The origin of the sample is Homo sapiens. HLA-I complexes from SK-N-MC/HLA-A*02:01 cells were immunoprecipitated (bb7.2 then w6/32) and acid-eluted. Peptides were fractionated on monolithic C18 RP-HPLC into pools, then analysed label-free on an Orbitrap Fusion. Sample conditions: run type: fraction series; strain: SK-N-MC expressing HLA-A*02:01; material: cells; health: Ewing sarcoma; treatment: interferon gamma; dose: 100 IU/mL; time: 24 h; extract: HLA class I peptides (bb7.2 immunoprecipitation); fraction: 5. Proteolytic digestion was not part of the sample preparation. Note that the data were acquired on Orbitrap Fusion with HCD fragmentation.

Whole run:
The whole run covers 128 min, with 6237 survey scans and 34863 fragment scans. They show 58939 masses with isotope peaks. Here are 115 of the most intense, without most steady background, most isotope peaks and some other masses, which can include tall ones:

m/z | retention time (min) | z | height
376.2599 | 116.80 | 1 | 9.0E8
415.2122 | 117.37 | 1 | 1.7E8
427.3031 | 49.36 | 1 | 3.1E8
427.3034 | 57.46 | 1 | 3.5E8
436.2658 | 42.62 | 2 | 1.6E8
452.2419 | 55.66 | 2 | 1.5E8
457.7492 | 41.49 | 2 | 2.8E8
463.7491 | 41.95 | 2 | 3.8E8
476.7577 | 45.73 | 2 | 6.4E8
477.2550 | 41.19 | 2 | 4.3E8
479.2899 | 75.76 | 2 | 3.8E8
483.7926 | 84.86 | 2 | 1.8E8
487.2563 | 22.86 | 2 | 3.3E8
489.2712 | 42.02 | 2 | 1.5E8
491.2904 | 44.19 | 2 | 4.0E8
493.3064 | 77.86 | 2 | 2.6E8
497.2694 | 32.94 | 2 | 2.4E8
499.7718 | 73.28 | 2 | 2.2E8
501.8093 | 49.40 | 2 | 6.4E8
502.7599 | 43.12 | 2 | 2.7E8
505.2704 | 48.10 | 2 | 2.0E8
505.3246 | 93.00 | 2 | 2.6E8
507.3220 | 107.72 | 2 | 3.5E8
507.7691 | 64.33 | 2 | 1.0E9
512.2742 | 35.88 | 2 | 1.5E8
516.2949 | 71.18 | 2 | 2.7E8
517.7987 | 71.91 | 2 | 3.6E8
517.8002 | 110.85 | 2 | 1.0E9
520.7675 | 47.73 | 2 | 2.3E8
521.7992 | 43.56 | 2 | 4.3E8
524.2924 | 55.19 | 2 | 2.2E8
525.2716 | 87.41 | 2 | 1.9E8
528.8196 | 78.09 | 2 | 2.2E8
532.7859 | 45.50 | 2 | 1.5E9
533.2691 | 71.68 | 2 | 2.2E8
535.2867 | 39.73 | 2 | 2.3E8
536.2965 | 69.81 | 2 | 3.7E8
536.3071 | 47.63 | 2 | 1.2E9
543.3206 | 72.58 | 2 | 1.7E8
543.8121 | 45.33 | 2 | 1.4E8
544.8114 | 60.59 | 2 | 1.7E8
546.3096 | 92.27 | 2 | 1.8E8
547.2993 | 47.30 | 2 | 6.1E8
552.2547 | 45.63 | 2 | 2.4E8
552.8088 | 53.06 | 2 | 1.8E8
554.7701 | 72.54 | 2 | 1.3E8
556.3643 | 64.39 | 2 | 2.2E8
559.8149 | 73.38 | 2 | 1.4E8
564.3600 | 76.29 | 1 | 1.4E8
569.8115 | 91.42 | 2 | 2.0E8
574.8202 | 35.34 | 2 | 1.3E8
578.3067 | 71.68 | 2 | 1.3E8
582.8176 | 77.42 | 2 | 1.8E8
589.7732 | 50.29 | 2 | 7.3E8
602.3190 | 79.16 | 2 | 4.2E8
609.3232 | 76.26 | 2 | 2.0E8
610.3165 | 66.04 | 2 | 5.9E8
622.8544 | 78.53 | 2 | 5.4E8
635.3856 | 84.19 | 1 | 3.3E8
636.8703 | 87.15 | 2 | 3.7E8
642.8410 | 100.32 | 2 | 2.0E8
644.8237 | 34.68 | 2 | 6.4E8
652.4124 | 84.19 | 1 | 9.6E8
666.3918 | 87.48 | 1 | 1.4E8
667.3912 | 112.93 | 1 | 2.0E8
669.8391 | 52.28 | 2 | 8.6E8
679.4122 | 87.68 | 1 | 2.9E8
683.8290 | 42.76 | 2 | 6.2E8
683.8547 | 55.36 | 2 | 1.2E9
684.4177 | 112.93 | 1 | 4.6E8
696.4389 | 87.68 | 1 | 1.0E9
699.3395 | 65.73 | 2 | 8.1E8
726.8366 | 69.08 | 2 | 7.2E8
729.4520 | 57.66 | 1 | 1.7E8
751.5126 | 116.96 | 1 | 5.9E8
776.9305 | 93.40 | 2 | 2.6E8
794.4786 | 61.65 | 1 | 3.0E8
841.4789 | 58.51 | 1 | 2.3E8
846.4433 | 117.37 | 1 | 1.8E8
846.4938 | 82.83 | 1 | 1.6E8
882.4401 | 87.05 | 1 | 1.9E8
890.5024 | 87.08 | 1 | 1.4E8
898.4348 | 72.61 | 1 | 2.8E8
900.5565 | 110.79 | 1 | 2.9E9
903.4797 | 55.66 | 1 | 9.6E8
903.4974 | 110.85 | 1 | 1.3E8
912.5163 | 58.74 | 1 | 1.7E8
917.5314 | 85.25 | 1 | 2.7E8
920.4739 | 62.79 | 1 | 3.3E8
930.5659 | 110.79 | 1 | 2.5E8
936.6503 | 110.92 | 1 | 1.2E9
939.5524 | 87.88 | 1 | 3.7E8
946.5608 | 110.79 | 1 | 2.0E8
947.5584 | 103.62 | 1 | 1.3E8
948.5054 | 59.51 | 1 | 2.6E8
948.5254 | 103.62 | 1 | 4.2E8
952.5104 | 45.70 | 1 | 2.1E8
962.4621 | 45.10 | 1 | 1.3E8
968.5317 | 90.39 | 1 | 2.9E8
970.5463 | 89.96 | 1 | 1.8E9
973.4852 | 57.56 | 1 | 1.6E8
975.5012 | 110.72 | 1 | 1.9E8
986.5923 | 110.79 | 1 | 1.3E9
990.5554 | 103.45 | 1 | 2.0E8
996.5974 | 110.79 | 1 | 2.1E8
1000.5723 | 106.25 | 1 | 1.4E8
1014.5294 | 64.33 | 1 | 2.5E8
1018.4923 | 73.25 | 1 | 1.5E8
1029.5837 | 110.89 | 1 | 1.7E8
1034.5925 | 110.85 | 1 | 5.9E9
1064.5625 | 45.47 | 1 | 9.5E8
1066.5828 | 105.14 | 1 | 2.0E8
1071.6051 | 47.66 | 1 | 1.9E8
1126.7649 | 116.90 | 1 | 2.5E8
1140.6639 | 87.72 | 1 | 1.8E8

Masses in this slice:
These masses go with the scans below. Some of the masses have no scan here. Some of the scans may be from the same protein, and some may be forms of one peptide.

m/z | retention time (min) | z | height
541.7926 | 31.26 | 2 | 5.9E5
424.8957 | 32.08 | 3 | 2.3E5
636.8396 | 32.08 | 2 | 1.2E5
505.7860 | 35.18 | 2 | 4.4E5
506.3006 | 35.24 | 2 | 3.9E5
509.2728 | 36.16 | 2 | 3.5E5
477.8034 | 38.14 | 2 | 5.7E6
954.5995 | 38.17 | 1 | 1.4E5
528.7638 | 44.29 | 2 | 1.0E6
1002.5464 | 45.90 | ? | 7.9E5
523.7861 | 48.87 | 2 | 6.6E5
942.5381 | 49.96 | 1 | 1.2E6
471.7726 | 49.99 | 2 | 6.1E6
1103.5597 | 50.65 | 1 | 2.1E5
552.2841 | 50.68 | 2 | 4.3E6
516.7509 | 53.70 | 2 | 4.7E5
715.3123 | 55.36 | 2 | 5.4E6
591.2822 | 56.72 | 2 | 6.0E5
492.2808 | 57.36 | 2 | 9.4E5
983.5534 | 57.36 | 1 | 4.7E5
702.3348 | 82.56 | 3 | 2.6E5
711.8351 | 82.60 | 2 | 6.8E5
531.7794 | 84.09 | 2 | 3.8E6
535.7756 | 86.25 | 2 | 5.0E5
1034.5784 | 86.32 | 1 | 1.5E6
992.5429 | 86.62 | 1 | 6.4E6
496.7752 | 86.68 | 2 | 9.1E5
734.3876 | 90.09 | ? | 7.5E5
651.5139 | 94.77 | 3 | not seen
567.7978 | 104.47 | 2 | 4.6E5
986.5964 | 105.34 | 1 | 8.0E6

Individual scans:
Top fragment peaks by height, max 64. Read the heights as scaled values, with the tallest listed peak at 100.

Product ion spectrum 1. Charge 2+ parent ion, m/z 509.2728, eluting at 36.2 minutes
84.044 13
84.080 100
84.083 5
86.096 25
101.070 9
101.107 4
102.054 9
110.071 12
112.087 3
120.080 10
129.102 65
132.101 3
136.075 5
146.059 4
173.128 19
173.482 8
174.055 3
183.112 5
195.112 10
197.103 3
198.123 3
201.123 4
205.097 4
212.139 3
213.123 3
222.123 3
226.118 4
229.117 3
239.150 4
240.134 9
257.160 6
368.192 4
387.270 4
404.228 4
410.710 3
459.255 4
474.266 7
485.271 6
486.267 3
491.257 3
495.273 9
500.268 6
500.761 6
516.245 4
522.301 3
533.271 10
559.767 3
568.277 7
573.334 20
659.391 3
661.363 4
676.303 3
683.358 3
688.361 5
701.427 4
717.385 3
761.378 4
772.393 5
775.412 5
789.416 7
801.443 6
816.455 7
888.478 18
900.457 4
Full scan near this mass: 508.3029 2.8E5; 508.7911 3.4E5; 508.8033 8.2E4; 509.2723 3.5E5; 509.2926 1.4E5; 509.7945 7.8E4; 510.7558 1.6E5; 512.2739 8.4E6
Peak identities: no ion series assigned
Candidate sequences: no peptide assigned

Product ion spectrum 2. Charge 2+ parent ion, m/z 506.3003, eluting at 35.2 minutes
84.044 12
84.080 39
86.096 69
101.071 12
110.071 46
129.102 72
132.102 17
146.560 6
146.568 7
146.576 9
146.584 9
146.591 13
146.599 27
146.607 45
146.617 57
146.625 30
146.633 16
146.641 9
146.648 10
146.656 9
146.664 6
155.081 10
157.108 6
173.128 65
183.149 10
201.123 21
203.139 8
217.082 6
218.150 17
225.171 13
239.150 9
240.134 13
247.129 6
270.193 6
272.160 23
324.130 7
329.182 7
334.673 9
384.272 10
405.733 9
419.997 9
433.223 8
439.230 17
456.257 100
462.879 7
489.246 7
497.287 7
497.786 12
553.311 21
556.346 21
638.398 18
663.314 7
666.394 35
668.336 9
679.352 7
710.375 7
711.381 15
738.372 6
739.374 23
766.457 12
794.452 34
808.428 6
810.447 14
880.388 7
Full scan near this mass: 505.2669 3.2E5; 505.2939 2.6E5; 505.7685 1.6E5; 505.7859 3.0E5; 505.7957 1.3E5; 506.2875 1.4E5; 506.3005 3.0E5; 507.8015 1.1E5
Peak identities: 218.150 = y2 | 556.346 = y5 | 270.193 = b2 | 456.257 = b4 | 553.311 = b5 | 666.394 = b6 | 794.452 = b7 | 201.123 = y2-NH3 | 329.182 = y3-NH3 | 439.230 = b4-NH3 | 638.398 = a6 | 766.457 = a7 | 497.786 = p-NH3^2 | 84.044 = Imm-Q-NH3 | 84.080 = Imm-K-NH3 | 86.096 = Imm-L/I | 101.071 = Imm-Q
Candidate sequences: {"RLADPLQKA": "99%"}
From: Dynein regulatory complex subunit 4 (GAS8, O95995)

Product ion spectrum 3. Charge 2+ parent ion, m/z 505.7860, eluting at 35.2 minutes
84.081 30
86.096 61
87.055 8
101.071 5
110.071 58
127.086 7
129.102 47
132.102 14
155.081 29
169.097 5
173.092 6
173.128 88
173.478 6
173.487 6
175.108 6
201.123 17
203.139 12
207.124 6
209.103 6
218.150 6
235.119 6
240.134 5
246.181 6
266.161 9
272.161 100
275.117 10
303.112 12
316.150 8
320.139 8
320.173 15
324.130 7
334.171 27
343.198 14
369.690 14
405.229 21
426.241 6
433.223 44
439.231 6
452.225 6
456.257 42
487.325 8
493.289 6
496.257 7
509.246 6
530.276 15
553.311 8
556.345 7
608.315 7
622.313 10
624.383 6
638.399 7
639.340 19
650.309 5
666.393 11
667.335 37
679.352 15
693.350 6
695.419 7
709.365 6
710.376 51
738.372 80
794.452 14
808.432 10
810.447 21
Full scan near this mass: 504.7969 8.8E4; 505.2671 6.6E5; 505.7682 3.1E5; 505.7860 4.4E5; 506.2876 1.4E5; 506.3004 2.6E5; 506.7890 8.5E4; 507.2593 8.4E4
Peak identities: 132.102 = y1 | 203.139 = y2 | 487.325 = y5 | 624.383 = y6 | 695.419 = y7 | 810.447 = y8 | 201.123 = b2 | 316.150 = b3 | 709.365 = b7 | 808.432 = b8 | 173.128 = a2 | 324.130 = int. DAH | 452.225 = int. DAHK | 84.081 = Imm-K-NH3 | 86.096 = Imm-L/I | 110.071 = Imm-H
Candidate sequences: {"SLDAHKGVAL": "99%"}
From: Serine/threonine-protein kinase VRK2 (VRK2, Q86Y07)

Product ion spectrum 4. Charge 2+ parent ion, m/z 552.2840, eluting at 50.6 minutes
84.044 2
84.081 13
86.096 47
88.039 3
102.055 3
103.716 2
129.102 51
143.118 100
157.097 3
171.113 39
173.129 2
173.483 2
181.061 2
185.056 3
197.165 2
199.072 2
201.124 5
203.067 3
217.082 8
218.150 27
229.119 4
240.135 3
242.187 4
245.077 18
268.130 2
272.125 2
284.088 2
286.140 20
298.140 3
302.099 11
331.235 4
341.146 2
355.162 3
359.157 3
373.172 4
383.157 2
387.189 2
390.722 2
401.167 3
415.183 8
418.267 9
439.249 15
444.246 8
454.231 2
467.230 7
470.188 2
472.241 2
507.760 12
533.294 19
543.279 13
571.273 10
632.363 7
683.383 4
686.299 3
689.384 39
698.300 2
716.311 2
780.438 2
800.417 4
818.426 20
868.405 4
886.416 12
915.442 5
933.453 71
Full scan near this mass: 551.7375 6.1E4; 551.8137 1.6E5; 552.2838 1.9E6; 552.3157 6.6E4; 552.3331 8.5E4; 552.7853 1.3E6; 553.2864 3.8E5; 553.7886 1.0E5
Peak identities: 218.150 = y2 | 331.235 = y3 | 418.267 = y4 | 533.294 = y5 | 632.363 = y6 | 689.384 = y7 | 818.426 = y8 | 933.453 = y9 | 467.230 = y9^2 | 171.113 = b2 | 286.140 = b3 | 415.183 = b4 | 571.273 = b6 | 686.299 = b7 | 886.416 = b9 | 507.760 = b10^2 | 201.124 = y2-NH3 | 800.417 = y8-H2O | 915.442 = y9-H2O | 268.130 = b3-H2O | 868.405 = b9-H2O | 143.118 = a2 | 387.189 = a4 | 543.279 = p-H2O^2 | 129.102 = int. GV-CO | 157.097 = int. GV | 185.056 = int. DS-H2O | 203.067 = int. DS | 217.082 = int. DE-CO | 229.119 = int. LD | 242.187 = int. LK | 245.077 = int. DE | 272.125 = int. GVD | 284.088 = int. DEG-H2O | 302.099 = int. DEG | 359.157 = int. GVDS | 401.167 = int. DEGV | 444.246 = int. DSLK | 84.044 = Imm-E-H2O | 84.081 = Imm-K-NH3 | 86.096 = Imm-L/I | 88.039 = Imm-D | 102.055 = Imm-E
Candidate sequences: {"GLDEGVDSLKA": "99%"}
From: DnaJ homolog subfamily C member 9 (DNAJC9, Q8WXX5)

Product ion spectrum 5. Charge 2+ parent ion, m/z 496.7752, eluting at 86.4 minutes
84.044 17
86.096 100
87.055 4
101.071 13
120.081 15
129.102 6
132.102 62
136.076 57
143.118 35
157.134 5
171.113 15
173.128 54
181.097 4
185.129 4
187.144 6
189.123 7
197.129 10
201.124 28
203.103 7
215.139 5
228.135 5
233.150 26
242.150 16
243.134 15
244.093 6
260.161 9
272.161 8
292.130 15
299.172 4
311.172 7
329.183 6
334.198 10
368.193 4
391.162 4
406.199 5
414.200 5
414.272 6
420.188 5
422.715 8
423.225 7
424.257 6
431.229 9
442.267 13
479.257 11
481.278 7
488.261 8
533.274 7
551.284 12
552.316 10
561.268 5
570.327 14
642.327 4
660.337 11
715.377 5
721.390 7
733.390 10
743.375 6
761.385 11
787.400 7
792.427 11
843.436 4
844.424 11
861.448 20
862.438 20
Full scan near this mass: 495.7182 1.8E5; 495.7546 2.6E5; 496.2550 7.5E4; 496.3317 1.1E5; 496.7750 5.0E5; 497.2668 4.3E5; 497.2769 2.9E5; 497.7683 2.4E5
Peak identities: 132.102 = y1 | 260.161 = y2 | 423.225 = y3 | 551.284 = y5 | 721.390 = y7 | 792.427 = y8 | 201.124 = b2 | 272.161 = b3 | 329.183 = b4 | 442.267 = b5 | 570.327 = b7 | 733.390 = b8 | 861.448 = b9 | 242.150 = y2-H2O | 243.134 = y2-NH3 | 406.199 = y3-NH3 | 311.172 = b4-H2O | 424.257 = b5-H2O | 481.278 = b6-H2O | 552.316 = b7-H2O | 715.377 = b8-H2O | 843.436 = b9-H2O | 844.424 = b9-NH3 | 173.128 = a2 | 414.272 = a5 | 488.261 = p-NH3^2 | 143.118 = int. GL-CO | 157.134 = int. LA-CO | 171.113 = int. GL | 185.129 = int. LA | 228.135 = int. GLG | 292.130 = int. YQ | 299.172 = int. AGLG | 420.188 = int. GAYQ | 84.044 = Imm-Q-NH3 | 86.096 = Imm-L/I | 101.071 = Imm-Q | 136.076 = Imm-Y
Candidate sequences: {"SLAGLGAYQL": "99%"}
From: Transmembrane protein 14B (TMEM14B, Q9NUH8) (or a close relative)

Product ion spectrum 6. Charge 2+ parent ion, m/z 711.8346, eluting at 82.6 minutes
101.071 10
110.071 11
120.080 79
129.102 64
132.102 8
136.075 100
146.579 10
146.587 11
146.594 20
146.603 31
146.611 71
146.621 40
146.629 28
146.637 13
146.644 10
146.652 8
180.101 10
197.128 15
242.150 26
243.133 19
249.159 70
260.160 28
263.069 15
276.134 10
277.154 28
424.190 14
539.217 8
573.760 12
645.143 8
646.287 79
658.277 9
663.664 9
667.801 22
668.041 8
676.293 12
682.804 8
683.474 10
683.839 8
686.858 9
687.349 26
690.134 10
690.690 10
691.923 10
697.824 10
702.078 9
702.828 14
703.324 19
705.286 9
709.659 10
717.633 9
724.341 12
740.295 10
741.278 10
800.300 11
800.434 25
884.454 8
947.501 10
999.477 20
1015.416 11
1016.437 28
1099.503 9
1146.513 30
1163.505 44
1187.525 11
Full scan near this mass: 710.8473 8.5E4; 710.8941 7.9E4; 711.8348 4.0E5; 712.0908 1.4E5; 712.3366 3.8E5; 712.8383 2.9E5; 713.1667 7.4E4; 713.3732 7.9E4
Peak identities: 132.102 = y1 | 260.160 = y2 | 884.454 = y7 | 999.477 = y8 | 1146.513 = y9 | 573.760 = y9^2 | 277.154 = b2 | 424.190 = b3 | 539.217 = b4 | 741.278 = b6 | 1016.437 = b8 | 1163.505 = b9 | 646.287 = b10^2 | 242.150 = y2-H2O | 243.133 = y2-NH3 | 1099.503 = b9-CH4SO | 249.159 = a2 | 702.828 = p-H2O^2 | 703.324 = p-NH3^2 | 263.069 = int. M(ox)D | 276.134 = int. FQ | 101.071 = Imm-Q | 120.080 = Imm-F | 136.075 = Imm-Y
Candidate sequences: {"YLM(ox)DSDKFFQI": "99%"}
From: Protection of telomeres protein 1 (POT1, Q9NUX5)

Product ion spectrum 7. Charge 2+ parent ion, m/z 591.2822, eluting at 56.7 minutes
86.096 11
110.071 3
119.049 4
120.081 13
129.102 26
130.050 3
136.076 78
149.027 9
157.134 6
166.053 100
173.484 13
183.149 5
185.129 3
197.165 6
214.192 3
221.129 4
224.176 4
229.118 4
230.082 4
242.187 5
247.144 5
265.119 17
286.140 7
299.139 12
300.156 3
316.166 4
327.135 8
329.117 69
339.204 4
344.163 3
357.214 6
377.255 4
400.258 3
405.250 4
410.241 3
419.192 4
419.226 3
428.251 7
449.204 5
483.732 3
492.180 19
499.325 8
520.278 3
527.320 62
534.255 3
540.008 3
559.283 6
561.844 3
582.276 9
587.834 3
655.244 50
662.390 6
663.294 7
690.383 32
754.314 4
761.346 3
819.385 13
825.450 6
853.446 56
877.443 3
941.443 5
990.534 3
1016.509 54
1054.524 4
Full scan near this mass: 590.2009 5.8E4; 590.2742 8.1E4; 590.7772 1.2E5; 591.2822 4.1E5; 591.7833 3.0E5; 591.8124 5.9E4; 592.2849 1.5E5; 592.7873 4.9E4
Peak identities: 166.053 = y1 | 329.117 = y2 | 492.180 = y3 | 655.244 = y4 | 754.314 = y5 | 242.187 = b2 | 357.214 = b3 | 428.251 = b4 | 527.320 = b5 | 690.383 = b6 | 853.446 = b7 | 1016.509 = b8 | 265.119 = y2-CH4SO | 761.346 = y6-CH4SO | 224.176 = b2-H2O | 339.204 = b3-H2O | 410.241 = b4-H2O | 214.192 = a2 | 400.258 = a4 | 499.325 = a5 | 662.390 = a6 | 825.450 = a7 | 559.283 = p-CH4SO^2 | 582.276 = p-H2O^2 | 229.118 = int. LD | 286.140 = int. DAV | 299.139 = int. YY-CO | 300.156 = int. LDA | 327.135 = int. YY | 449.204 = int. DAVY | 86.096 = Imm-L/I | 136.076 = Imm-Y
Candidate sequences: {"KLDAVYYYM(ox)": "99%"}
From: Telomerase-binding protein EST1A (SMG6, Q86US8)

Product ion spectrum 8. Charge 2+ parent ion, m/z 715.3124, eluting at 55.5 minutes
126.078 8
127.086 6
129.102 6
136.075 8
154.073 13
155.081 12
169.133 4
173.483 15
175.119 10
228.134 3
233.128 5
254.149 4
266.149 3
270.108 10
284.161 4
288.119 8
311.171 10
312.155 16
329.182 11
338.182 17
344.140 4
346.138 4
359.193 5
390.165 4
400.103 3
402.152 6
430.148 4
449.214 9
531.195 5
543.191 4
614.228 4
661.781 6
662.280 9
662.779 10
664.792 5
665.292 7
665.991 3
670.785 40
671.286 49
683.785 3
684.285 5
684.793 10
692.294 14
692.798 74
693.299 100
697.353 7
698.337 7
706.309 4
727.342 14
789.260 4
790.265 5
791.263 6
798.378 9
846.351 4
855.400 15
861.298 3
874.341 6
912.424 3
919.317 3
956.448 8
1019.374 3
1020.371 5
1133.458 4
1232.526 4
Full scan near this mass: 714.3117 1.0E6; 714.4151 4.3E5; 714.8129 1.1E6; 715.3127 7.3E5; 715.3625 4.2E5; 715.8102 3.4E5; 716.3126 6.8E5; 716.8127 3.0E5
Peak identities: no ion series assigned
Candidate sequences: unassigned

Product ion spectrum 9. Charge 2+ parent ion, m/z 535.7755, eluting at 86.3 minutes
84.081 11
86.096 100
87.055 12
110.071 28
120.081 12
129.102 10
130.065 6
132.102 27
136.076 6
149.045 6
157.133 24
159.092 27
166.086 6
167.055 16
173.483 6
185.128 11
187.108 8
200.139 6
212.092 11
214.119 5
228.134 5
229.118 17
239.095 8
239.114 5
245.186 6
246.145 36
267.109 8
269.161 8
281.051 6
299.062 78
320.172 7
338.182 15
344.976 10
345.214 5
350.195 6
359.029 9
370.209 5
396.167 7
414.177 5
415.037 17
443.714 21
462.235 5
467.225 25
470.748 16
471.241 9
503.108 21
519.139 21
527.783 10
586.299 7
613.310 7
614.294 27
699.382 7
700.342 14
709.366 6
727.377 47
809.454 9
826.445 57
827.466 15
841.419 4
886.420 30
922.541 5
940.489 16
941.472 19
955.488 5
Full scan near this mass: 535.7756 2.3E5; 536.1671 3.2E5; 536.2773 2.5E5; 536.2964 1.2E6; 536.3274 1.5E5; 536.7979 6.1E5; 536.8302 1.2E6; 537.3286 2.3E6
Peak identities: 132.102 = y1 | 269.161 = y2 | 370.209 = y3 | 613.310 = y5 | 700.342 = y6 | 886.420 = y7 | 443.714 = y7^2 | 185.128 = b2 | 157.133 = a2 | 86.096 = Imm-L/I | 110.071 = Imm-H | 159.092 = Imm-W
Candidate sequences: {"AIWSGWTHL": "99%"}
From: Secretion-regulating guanine nucleotide exchange factor (SERGEF, Q9UGK8)

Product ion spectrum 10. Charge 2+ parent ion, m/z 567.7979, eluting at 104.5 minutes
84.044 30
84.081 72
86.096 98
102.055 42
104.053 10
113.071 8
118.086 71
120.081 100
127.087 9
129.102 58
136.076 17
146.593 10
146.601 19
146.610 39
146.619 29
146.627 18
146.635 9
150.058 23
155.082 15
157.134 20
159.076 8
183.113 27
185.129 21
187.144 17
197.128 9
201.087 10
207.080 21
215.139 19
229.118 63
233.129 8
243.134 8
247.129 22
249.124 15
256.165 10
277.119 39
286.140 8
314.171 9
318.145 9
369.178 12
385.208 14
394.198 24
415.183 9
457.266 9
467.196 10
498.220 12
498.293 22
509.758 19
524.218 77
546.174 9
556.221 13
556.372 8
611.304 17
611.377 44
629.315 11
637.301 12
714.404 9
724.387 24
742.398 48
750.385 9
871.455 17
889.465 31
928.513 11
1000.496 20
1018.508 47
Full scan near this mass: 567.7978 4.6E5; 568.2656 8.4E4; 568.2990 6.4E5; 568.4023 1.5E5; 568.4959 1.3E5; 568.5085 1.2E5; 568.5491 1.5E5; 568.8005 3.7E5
Peak identities: 150.058 = y1 | 207.080 = y2 | 467.196 = y4 | 524.218 = y5 | 637.301 = y6 | 750.385 = y7 | 185.129 = b2 | 256.165 = b3 | 385.208 = b4 | 498.293 = b5 | 611.377 = b6 | 928.513 = b9 | 157.134 = a2 | 314.171 = int. LAE | 318.145 = int. GPY | 84.044 = Imm-E-H2O | 86.096 = Imm-L/I | 102.055 = Imm-E | 104.053 = Imm-M | 136.076 = Imm-Y
Candidate sequences: {"ALAELLGPYGM": "99%"}
From: Nck-associated protein 1-like (NCKAP1L, P55160)

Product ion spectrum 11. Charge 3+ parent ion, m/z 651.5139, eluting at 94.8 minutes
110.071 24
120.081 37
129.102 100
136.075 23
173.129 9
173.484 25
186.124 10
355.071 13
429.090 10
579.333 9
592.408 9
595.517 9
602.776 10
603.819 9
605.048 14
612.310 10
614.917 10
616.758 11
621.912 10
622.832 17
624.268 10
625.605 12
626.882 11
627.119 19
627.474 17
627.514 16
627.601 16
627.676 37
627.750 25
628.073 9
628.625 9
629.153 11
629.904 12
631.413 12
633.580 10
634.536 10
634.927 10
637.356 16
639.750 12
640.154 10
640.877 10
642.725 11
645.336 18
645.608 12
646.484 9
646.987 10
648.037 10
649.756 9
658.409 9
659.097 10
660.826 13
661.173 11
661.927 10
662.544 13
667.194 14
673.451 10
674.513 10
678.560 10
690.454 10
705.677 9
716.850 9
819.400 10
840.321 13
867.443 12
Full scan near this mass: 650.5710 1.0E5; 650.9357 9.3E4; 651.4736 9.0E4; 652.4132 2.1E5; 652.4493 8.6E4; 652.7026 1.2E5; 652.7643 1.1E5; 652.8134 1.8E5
Peak identities: no ion series assigned
Candidate sequences: not identified

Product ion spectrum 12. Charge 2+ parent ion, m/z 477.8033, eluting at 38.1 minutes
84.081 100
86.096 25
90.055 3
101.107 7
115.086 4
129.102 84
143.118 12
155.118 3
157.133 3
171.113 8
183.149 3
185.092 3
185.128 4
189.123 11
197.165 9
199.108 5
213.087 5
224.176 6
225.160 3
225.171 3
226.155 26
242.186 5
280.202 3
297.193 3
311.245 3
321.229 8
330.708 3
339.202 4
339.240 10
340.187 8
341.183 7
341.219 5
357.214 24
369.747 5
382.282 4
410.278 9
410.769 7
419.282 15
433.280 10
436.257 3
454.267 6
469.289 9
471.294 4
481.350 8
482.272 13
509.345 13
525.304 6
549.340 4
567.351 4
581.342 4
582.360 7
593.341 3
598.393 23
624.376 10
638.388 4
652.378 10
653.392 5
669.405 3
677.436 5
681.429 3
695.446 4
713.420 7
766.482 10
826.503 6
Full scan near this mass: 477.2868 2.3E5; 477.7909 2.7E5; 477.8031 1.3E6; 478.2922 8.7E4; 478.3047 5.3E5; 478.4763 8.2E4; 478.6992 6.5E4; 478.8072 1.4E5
Peak identities: 90.055 = y1 | 189.123 = y2 | 598.393 = y6 | 713.420 = y7 | 826.503 = y8 | 242.186 = b2 | 357.214 = b3 | 454.267 = b4 | 582.360 = b5 | 695.446 = b6 | 766.482 = b7 | 433.280 = b8^2 | 171.113 = y2-H2O | 224.176 = b2-H2O | 225.160 = b2-NH3 | 339.202 = b3-H2O | 340.187 = b3-NH3 | 436.257 = b4-H2O | 677.436 = b6-H2O | 101.107 = a1 | 469.289 = p-NH3^2 | 339.240 = int. PKI | 341.183 = int. DPK | 410.278 = int. PKIA | 509.345 = int. PKIAV | 84.081 = Imm-K-NH3 | 86.096 = Imm-L/I
Candidate sequences: {"KLDPKIAVA": "99%"}
From: Triosephosphate isomerase (TPI1, P60174)

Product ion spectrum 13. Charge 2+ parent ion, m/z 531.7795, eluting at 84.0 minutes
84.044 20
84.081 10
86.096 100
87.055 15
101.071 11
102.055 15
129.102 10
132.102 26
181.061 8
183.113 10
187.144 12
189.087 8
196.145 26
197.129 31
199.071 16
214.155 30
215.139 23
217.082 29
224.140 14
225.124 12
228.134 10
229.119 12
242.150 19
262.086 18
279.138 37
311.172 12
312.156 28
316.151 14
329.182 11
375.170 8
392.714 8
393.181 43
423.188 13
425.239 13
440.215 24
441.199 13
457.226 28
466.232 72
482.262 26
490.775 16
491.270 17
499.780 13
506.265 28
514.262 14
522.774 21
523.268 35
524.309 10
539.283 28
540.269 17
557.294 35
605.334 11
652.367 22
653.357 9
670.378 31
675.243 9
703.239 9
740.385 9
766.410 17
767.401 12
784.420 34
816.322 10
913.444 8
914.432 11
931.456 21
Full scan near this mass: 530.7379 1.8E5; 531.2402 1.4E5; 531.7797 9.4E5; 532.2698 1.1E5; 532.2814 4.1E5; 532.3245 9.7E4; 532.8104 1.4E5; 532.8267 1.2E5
Peak identities: no ion series assigned
Candidate sequences: unassigned

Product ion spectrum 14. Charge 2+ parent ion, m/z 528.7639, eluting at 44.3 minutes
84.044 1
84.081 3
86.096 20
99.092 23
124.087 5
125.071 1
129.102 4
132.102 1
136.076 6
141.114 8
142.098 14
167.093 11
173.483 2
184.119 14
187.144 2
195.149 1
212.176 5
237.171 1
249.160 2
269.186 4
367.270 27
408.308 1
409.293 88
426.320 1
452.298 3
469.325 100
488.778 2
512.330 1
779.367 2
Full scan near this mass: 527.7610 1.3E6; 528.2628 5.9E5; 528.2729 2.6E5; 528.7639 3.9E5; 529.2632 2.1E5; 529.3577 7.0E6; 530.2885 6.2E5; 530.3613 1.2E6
Peak identities: no ion series assigned
Candidate sequences: no confident match

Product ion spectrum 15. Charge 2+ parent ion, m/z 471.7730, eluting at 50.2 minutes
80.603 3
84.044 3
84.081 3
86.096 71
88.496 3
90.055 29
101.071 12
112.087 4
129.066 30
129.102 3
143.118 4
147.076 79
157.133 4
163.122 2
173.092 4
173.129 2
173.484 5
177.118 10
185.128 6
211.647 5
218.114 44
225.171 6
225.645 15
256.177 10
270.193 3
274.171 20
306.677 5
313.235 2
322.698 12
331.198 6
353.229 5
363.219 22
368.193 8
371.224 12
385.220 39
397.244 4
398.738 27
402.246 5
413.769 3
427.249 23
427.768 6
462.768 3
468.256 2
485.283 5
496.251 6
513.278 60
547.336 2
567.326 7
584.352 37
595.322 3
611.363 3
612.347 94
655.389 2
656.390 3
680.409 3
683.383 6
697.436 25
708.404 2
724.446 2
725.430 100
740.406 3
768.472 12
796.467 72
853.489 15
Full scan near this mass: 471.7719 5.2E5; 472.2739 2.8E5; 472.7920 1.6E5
Peak identities: 90.055 = y1 | 147.076 = y2 | 218.114 = y3 | 331.198 = y4 | 270.193 = b2 | 385.220 = b3 | 513.278 = b4 | 612.347 = b5 | 306.677 = b5^2 | 725.430 = b6 | 363.219 = b6^2 | 796.467 = b7 | 398.738 = b7^2 | 853.489 = b8 | 427.249 = b8^2 | 129.066 = y2-H2O | 368.193 = b3-NH3 | 496.251 = b4-NH3 | 595.322 = b5-NH3 | 708.404 = b6-NH3 | 485.283 = a4 | 584.352 = a5 | 697.436 = a6 | 768.472 = a7 | 462.768 = p-H2O^2 | 157.133 = int. IA-CO | 185.128 = int. IA | 84.044 = Imm-Q-NH3 | 86.096 = Imm-L/I | 101.071 = Imm-Q | 112.087 = Imm-R-NH3
Candidate sequences: {"RLDQVIAGA": "99%"}
From: Modulator of apoptosis 1 (MOAP1, Q96BY2)

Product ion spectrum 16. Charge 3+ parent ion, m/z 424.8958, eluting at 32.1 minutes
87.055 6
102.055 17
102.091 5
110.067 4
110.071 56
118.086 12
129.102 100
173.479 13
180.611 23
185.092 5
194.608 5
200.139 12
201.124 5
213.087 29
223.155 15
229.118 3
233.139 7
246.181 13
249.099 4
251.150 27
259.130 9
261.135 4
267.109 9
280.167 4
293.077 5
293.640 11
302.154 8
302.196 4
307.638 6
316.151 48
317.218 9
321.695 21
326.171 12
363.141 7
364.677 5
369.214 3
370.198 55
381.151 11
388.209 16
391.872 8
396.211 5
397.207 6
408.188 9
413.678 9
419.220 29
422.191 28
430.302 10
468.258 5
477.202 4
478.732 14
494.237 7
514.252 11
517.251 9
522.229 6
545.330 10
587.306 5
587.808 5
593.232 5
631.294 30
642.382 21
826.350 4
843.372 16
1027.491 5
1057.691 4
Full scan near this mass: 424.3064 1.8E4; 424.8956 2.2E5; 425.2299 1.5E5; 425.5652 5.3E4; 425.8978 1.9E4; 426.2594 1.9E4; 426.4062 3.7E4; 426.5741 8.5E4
Peak identities: 118.086 = y1 | 246.181 = y2 | 317.218 = y3 | 430.302 = y4 | 545.330 = y5 | 642.382 = y6 | 321.695 = y6^2 | 251.150 = b2 | 388.209 = b3 | 194.608 = b3^2 | 517.251 = b4 | 259.130 = b4^2 | 631.294 = b5 | 316.151 = b5^2 | 364.677 = b6^2 | 843.372 = b7 | 422.191 = b7^2 | 478.732 = b8^2 | 1027.491 = b9 | 514.252 = b9^2 | 233.139 = b2-H2O | 370.198 = b3-H2O | 307.638 = b5-NH3^2 | 826.350 = b7-NH3 | 413.678 = b7-NH3^2 | 223.155 = a2 | 419.220 = p-NH3^3 | 185.092 = int. PD-CO | 200.139 = int. AK | 201.124 = int. DL-CO | 213.087 = int. PD | 229.118 = int. DL | 249.099 = int. HE-H2O | 267.109 = int. HE | 326.171 = int. PDL | 363.141 = int. HEN-H2O | 381.151 = int. HEN | 397.207 = int. PDLA | 494.237 = int. LHEN | 87.055 = Imm-N | 102.055 = Imm-E | 110.071 = Imm-H
Candidate sequences: {"HLHENPDLAKV": "99%"}
From: Nck-associated protein 1-like (NCKAP1L, P55160)

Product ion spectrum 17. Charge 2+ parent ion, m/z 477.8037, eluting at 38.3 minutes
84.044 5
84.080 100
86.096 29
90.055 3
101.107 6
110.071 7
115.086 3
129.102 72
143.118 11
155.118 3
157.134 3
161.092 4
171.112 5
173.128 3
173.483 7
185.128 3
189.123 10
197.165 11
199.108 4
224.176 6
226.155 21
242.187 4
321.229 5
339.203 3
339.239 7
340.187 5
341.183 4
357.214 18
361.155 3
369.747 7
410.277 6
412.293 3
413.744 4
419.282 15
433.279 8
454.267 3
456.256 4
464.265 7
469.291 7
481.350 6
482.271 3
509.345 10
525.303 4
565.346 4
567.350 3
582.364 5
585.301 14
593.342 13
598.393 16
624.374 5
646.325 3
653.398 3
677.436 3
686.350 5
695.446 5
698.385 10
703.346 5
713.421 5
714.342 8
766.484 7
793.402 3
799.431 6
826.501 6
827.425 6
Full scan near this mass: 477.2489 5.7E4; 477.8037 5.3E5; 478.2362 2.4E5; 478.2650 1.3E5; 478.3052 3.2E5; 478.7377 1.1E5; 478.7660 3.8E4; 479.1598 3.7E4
Same precursor as scan 12 and at about the same time. Shared peaks include scan 12's b6, b7, b8^2, y1, y2, y6, y7 and y8.
Peak identities: 90.055 = y1 | 189.123 = y2 | 598.393 = y6 | 713.421 = y7 | 826.501 = y8 | 242.187 = b2 | 357.214 = b3 | 454.267 = b4 | 582.364 = b5 | 695.446 = b6 | 766.484 = b7 | 433.279 = b8^2 | 171.112 = y2-H2O | 224.176 = b2-H2O | 339.203 = b3-H2O | 340.187 = b3-NH3 | 677.436 = b6-H2O | 101.107 = a1 | 469.291 = p-NH3^2 | 339.239 = int. PKI | 341.183 = int. DPK | 410.277 = int. PKIA | 412.293 = int. KIAV | 509.345 = int. PKIAV | 84.080 = Imm-K-NH3 | 86.096 = Imm-L/I
Candidate sequences: {"KLDPKIAVA": "99%"}
From: Triosephosphate isomerase (TPI1, P60174)

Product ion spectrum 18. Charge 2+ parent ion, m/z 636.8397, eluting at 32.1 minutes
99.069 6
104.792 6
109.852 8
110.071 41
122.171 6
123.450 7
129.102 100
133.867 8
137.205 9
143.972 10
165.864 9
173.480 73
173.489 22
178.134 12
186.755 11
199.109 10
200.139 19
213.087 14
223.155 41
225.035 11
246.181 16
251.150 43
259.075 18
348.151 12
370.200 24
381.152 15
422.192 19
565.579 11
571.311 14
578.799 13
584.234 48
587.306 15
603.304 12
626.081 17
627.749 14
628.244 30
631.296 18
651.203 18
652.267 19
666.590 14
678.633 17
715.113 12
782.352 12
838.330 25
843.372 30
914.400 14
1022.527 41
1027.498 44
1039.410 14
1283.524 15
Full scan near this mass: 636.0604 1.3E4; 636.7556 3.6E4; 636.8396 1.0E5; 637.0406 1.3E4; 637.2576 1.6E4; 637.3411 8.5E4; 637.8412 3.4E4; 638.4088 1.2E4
Same neutral mass as scan 16, in a different charge state and at about the same time. Shared peaks include that scan's b2, b5, b7, b7^2, b9 and y2.
Peak identities: 246.181 = y2 | 1022.527 = y9 | 251.150 = b2 | 631.296 = b5 | 843.372 = b7 | 422.192 = b7^2 | 1027.498 = b9 | 370.200 = b3-H2O | 223.155 = a2 | 603.304 = a5 | 381.152 = int. HEN | 110.071 = Imm-H
Candidate sequences: {"HLHENPDLAKV": "90%"}
From: Nck-associated protein 1-like (NCKAP1L, P55160)

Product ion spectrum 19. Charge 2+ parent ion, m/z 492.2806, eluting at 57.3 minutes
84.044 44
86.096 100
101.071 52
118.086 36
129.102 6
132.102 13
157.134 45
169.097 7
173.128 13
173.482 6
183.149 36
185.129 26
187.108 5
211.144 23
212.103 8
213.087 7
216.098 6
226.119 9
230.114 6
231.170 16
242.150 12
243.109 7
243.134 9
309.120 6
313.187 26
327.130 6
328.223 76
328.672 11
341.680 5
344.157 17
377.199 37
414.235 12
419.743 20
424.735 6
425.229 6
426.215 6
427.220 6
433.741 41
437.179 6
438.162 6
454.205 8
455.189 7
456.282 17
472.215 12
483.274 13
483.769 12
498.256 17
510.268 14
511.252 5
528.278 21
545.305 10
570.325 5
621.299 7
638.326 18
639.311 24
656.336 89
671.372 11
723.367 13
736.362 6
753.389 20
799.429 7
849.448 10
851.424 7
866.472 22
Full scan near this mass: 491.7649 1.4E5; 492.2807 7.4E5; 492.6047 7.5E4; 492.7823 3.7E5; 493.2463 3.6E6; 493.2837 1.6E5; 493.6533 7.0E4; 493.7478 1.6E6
Peak identities: 118.086 = y1 | 231.170 = y2 | 328.223 = y3 | 456.282 = y4 | 570.325 = y5 | 671.372 = y6 | 799.429 = y7 | 185.129 = b2 | 313.187 = b3 | 414.235 = b4 | 528.278 = b5 | 656.336 = b6 | 753.389 = b7 | 866.472 = b8 | 510.268 = b5-H2O | 511.252 = b5-NH3 | 638.326 = b6-H2O | 639.311 = b6-NH3 | 736.362 = b7-NH3 | 849.448 = b8-NH3 | 157.134 = a2 | 483.274 = p-H2O^2 | 483.769 = p-NH3^2 | 183.149 = int. PL-CO | 211.144 = int. PL | 212.103 = int. QT-H2O | 216.098 = int. TN | 226.119 = int. QP | 230.114 = int. QT | 242.150 = int. LQ | 243.109 = int. NQ | 344.157 = int. QTN | 472.215 = int. QTNQ | 84.044 = Imm-Q-NH3 | 86.096 = Imm-L/I | 101.071 = Imm-Q
Candidate sequences: {"ALQTNQPLV": "99%"}
From: BBSome complex assembly protein BBS10 (BBS10, Q8TAM1)

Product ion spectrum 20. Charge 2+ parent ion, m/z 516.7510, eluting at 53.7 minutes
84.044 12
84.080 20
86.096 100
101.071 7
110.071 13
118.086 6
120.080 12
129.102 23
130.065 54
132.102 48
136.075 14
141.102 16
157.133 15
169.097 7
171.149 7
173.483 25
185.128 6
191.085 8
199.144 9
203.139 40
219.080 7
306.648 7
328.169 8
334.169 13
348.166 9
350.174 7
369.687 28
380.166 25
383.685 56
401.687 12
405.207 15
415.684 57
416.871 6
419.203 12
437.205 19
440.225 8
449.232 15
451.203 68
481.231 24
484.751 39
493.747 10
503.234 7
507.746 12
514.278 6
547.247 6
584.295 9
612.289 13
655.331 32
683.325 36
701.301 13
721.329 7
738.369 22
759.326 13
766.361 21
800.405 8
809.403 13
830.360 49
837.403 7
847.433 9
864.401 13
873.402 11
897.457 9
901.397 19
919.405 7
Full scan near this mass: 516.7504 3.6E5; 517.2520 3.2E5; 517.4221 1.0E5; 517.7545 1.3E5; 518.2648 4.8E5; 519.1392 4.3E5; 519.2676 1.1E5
Peak identities: 132.102 = y1 | 203.139 = y2 | 350.174 = y3 | 864.401 = y7 | 481.231 = y8^2 | 169.097 = b2 | 440.225 = b4 | 683.325 = b6 | 830.360 = b7 | 415.684 = b7^2 | 901.397 = b8 | 451.203 = b8^2 | 185.128 = y2-H2O | 800.405 = y7-CH4SO | 897.457 = y8-CH4SO | 449.232 = y8-CH4SO^2 | 766.361 = b7-CH4SO | 837.403 = b8-CH4SO | 141.102 = a2 | 655.331 = a6 | 873.402 = a8 | 484.751 = p-CH4SO^2 | 507.746 = p-H2O^2 | 191.085 = int. M(ox)A-CO | 219.080 = int. M(ox)A | 547.247 = int. RGWM(ox) | 612.289 = int. PDRGW | 759.326 = int. PDRGWM(ox) | 86.096 = Imm-L/I
Candidate sequences: {"APDRGWM(ox)AL": "99%"}
From: GPI-anchor transamidase component GPAA1 (GPAA1, O43292)

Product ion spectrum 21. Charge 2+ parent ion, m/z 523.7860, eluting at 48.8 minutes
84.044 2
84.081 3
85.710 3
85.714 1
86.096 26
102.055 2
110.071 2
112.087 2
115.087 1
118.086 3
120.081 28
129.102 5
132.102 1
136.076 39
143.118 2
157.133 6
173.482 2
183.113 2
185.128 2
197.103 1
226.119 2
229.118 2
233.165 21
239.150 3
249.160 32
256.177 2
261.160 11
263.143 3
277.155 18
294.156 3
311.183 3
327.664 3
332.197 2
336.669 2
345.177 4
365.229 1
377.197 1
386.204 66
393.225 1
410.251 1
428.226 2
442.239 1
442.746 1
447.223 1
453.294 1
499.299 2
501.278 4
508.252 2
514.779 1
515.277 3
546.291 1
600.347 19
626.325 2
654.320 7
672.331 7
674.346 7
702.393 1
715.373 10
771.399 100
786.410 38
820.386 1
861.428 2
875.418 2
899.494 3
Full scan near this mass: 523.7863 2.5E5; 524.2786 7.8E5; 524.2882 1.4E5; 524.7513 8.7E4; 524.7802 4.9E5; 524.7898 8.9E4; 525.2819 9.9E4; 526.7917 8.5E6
Peak identities: 345.177 = y3 | 501.278 = y4 | 600.347 = y5 | 715.373 = y6 | 786.410 = y7 | 899.494 = y8 | 261.160 = b2 | 332.197 = b3 | 447.223 = b4 | 546.291 = b5 | 702.393 = b6 | 102.055 = y1-H2O | 233.165 = a2 | 514.779 = p-H2O^2 | 515.277 = p-NH3^2 | 442.239 = int. ADVR | 84.044 = Imm-Q-NH3 | 86.096 = Imm-L/I | 112.087 = Imm-R-NH3 | 120.081 = Imm-F
Candidate sequences: {"FLADVRPQT": "99%"}
From: General transcription factor IIH subunit 1 (GTF2H1, P32780)

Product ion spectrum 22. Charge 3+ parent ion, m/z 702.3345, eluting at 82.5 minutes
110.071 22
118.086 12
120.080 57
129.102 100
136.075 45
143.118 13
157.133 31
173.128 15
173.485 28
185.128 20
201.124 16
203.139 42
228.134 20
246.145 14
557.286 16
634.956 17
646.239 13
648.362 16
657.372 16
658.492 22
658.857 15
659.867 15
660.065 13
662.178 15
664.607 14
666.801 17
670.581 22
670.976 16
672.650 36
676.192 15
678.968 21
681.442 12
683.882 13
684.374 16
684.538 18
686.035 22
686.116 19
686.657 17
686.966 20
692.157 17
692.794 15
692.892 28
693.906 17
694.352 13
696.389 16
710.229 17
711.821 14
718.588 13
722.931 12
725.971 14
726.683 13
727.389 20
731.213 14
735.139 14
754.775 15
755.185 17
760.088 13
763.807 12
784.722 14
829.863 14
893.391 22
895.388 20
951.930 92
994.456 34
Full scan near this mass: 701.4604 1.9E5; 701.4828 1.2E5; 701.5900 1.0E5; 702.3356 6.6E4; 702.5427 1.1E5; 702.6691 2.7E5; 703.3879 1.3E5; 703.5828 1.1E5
Peak identities: no ion series assigned
Candidate sequences: no reliable match

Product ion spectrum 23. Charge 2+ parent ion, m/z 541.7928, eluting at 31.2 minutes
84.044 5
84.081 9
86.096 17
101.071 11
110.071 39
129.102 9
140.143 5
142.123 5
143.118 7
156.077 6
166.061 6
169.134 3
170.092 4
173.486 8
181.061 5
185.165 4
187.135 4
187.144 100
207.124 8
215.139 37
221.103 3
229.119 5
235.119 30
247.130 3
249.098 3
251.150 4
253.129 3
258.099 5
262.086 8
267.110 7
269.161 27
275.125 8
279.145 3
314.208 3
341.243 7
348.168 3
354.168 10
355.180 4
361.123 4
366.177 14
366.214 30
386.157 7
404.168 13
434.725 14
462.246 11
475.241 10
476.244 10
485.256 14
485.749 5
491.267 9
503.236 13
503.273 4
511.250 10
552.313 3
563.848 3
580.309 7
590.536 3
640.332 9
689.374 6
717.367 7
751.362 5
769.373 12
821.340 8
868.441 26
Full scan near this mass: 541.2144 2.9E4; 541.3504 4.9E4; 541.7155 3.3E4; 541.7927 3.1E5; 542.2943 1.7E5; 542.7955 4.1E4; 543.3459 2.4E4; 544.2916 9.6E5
Peak identities: 269.161 = y2 | 366.214 = y3 | 503.273 = y4 | 640.332 = y5 | 769.373 = y6 | 868.441 = y7 | 434.725 = y7^2 | 491.267 = y8^2 | 215.139 = b2 | 314.208 = b3 | 580.309 = b5 | 717.367 = b6 | 476.244 = b8^2 | 251.150 = y2-H2O | 751.362 = y6-H2O | 187.144 = a2 | 552.313 = a5 | 689.374 = a6 | 207.124 = int. HP-CO | 229.119 = int. VE | 235.119 = int. HP | 247.130 = int. HH-CO | 249.098 = int. EH-H2O | 267.110 = int. EH | 275.125 = int. HH | 348.168 = int. VEH-H2O | 366.177 = int. VEH | 386.157 = int. EHH-H2O | 404.168 = int. EHH | 503.236 = int. VEHH | 84.044 = Imm-E-H2O | 86.096 = Imm-L/I | 110.071 = Imm-H
Candidate sequences: {"TLVEHHPHL": "99%"}
From: Growth factor receptor-bound protein 10 (GRB10, Q13322)

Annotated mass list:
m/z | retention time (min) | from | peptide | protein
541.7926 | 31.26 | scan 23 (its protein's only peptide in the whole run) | TLVEHHPHL | GRB10 (rests on one peptide)
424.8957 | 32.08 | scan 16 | HLHENPDLAKV | NCKAP1L
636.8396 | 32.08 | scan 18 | HLHENPDLAKV | NCKAP1L
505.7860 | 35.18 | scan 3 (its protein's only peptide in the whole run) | SLDAHKGVAL | VRK2 (rests on one peptide)
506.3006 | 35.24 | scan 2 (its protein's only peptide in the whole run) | RLADPLQKA | GAS8 (rests on one peptide)
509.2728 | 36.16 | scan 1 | unlabelled | -
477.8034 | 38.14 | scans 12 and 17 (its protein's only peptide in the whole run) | KLDPKIAVA | TPI1 (rests on one peptide)
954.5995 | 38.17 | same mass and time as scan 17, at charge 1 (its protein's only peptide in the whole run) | KLDPKIAVA | TPI1 (rests on one peptide)
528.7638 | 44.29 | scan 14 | unlabelled | -
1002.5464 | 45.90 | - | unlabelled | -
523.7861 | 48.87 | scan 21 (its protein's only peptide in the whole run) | FLADVRPQT | GTF2H1 (rests on one peptide)
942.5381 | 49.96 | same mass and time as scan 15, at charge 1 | RLDQVIAGA | MOAP1
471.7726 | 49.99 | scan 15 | RLDQVIAGA | MOAP1
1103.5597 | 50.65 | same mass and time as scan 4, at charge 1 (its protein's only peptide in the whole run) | GLDEGVDSLKA | DNAJC9 (rests on one peptide)
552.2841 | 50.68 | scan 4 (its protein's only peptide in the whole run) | GLDEGVDSLKA | DNAJC9 (rests on one peptide)
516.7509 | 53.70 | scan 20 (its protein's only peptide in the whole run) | APDRGWM(ox)AL | GPAA1 (rests on one peptide)
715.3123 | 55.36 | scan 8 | unlabelled | -
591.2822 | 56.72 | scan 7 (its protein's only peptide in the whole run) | KLDAVYYYM(ox) | SMG6 (rests on one peptide)
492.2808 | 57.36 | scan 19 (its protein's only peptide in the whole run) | ALQTNQPLV | BBS10 (rests on one peptide)
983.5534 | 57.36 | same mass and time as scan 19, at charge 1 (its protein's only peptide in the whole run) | ALQTNQPLV | BBS10 (rests on one peptide)
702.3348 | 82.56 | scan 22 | unlabelled | -
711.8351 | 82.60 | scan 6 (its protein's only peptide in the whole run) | YLM(ox)DSDKFFQI | POT1 (rests on one peptide)
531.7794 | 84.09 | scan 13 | unlabelled | -
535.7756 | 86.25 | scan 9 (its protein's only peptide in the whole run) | AIWSGWTHL | SERGEF (rests on one peptide)
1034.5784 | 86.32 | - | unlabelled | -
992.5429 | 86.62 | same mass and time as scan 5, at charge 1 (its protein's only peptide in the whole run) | SLAGLGAYQL | TMEM14B (or a close relative) (rests on one peptide)
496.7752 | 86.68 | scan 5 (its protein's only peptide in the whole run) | SLAGLGAYQL | TMEM14B (or a close relative) (rests on one peptide)
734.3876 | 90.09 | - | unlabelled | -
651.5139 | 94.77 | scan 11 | unlabelled | -
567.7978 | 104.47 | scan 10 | ALAELLGPYGM | NCKAP1L
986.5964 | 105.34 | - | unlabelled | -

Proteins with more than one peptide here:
- Scans 10, 16 and 18: 2 peptides of Nck-associated protein 1-like (NCKAP1L, P55160). These scans cover residues 504-514 and 839-849 of its 1127 residues.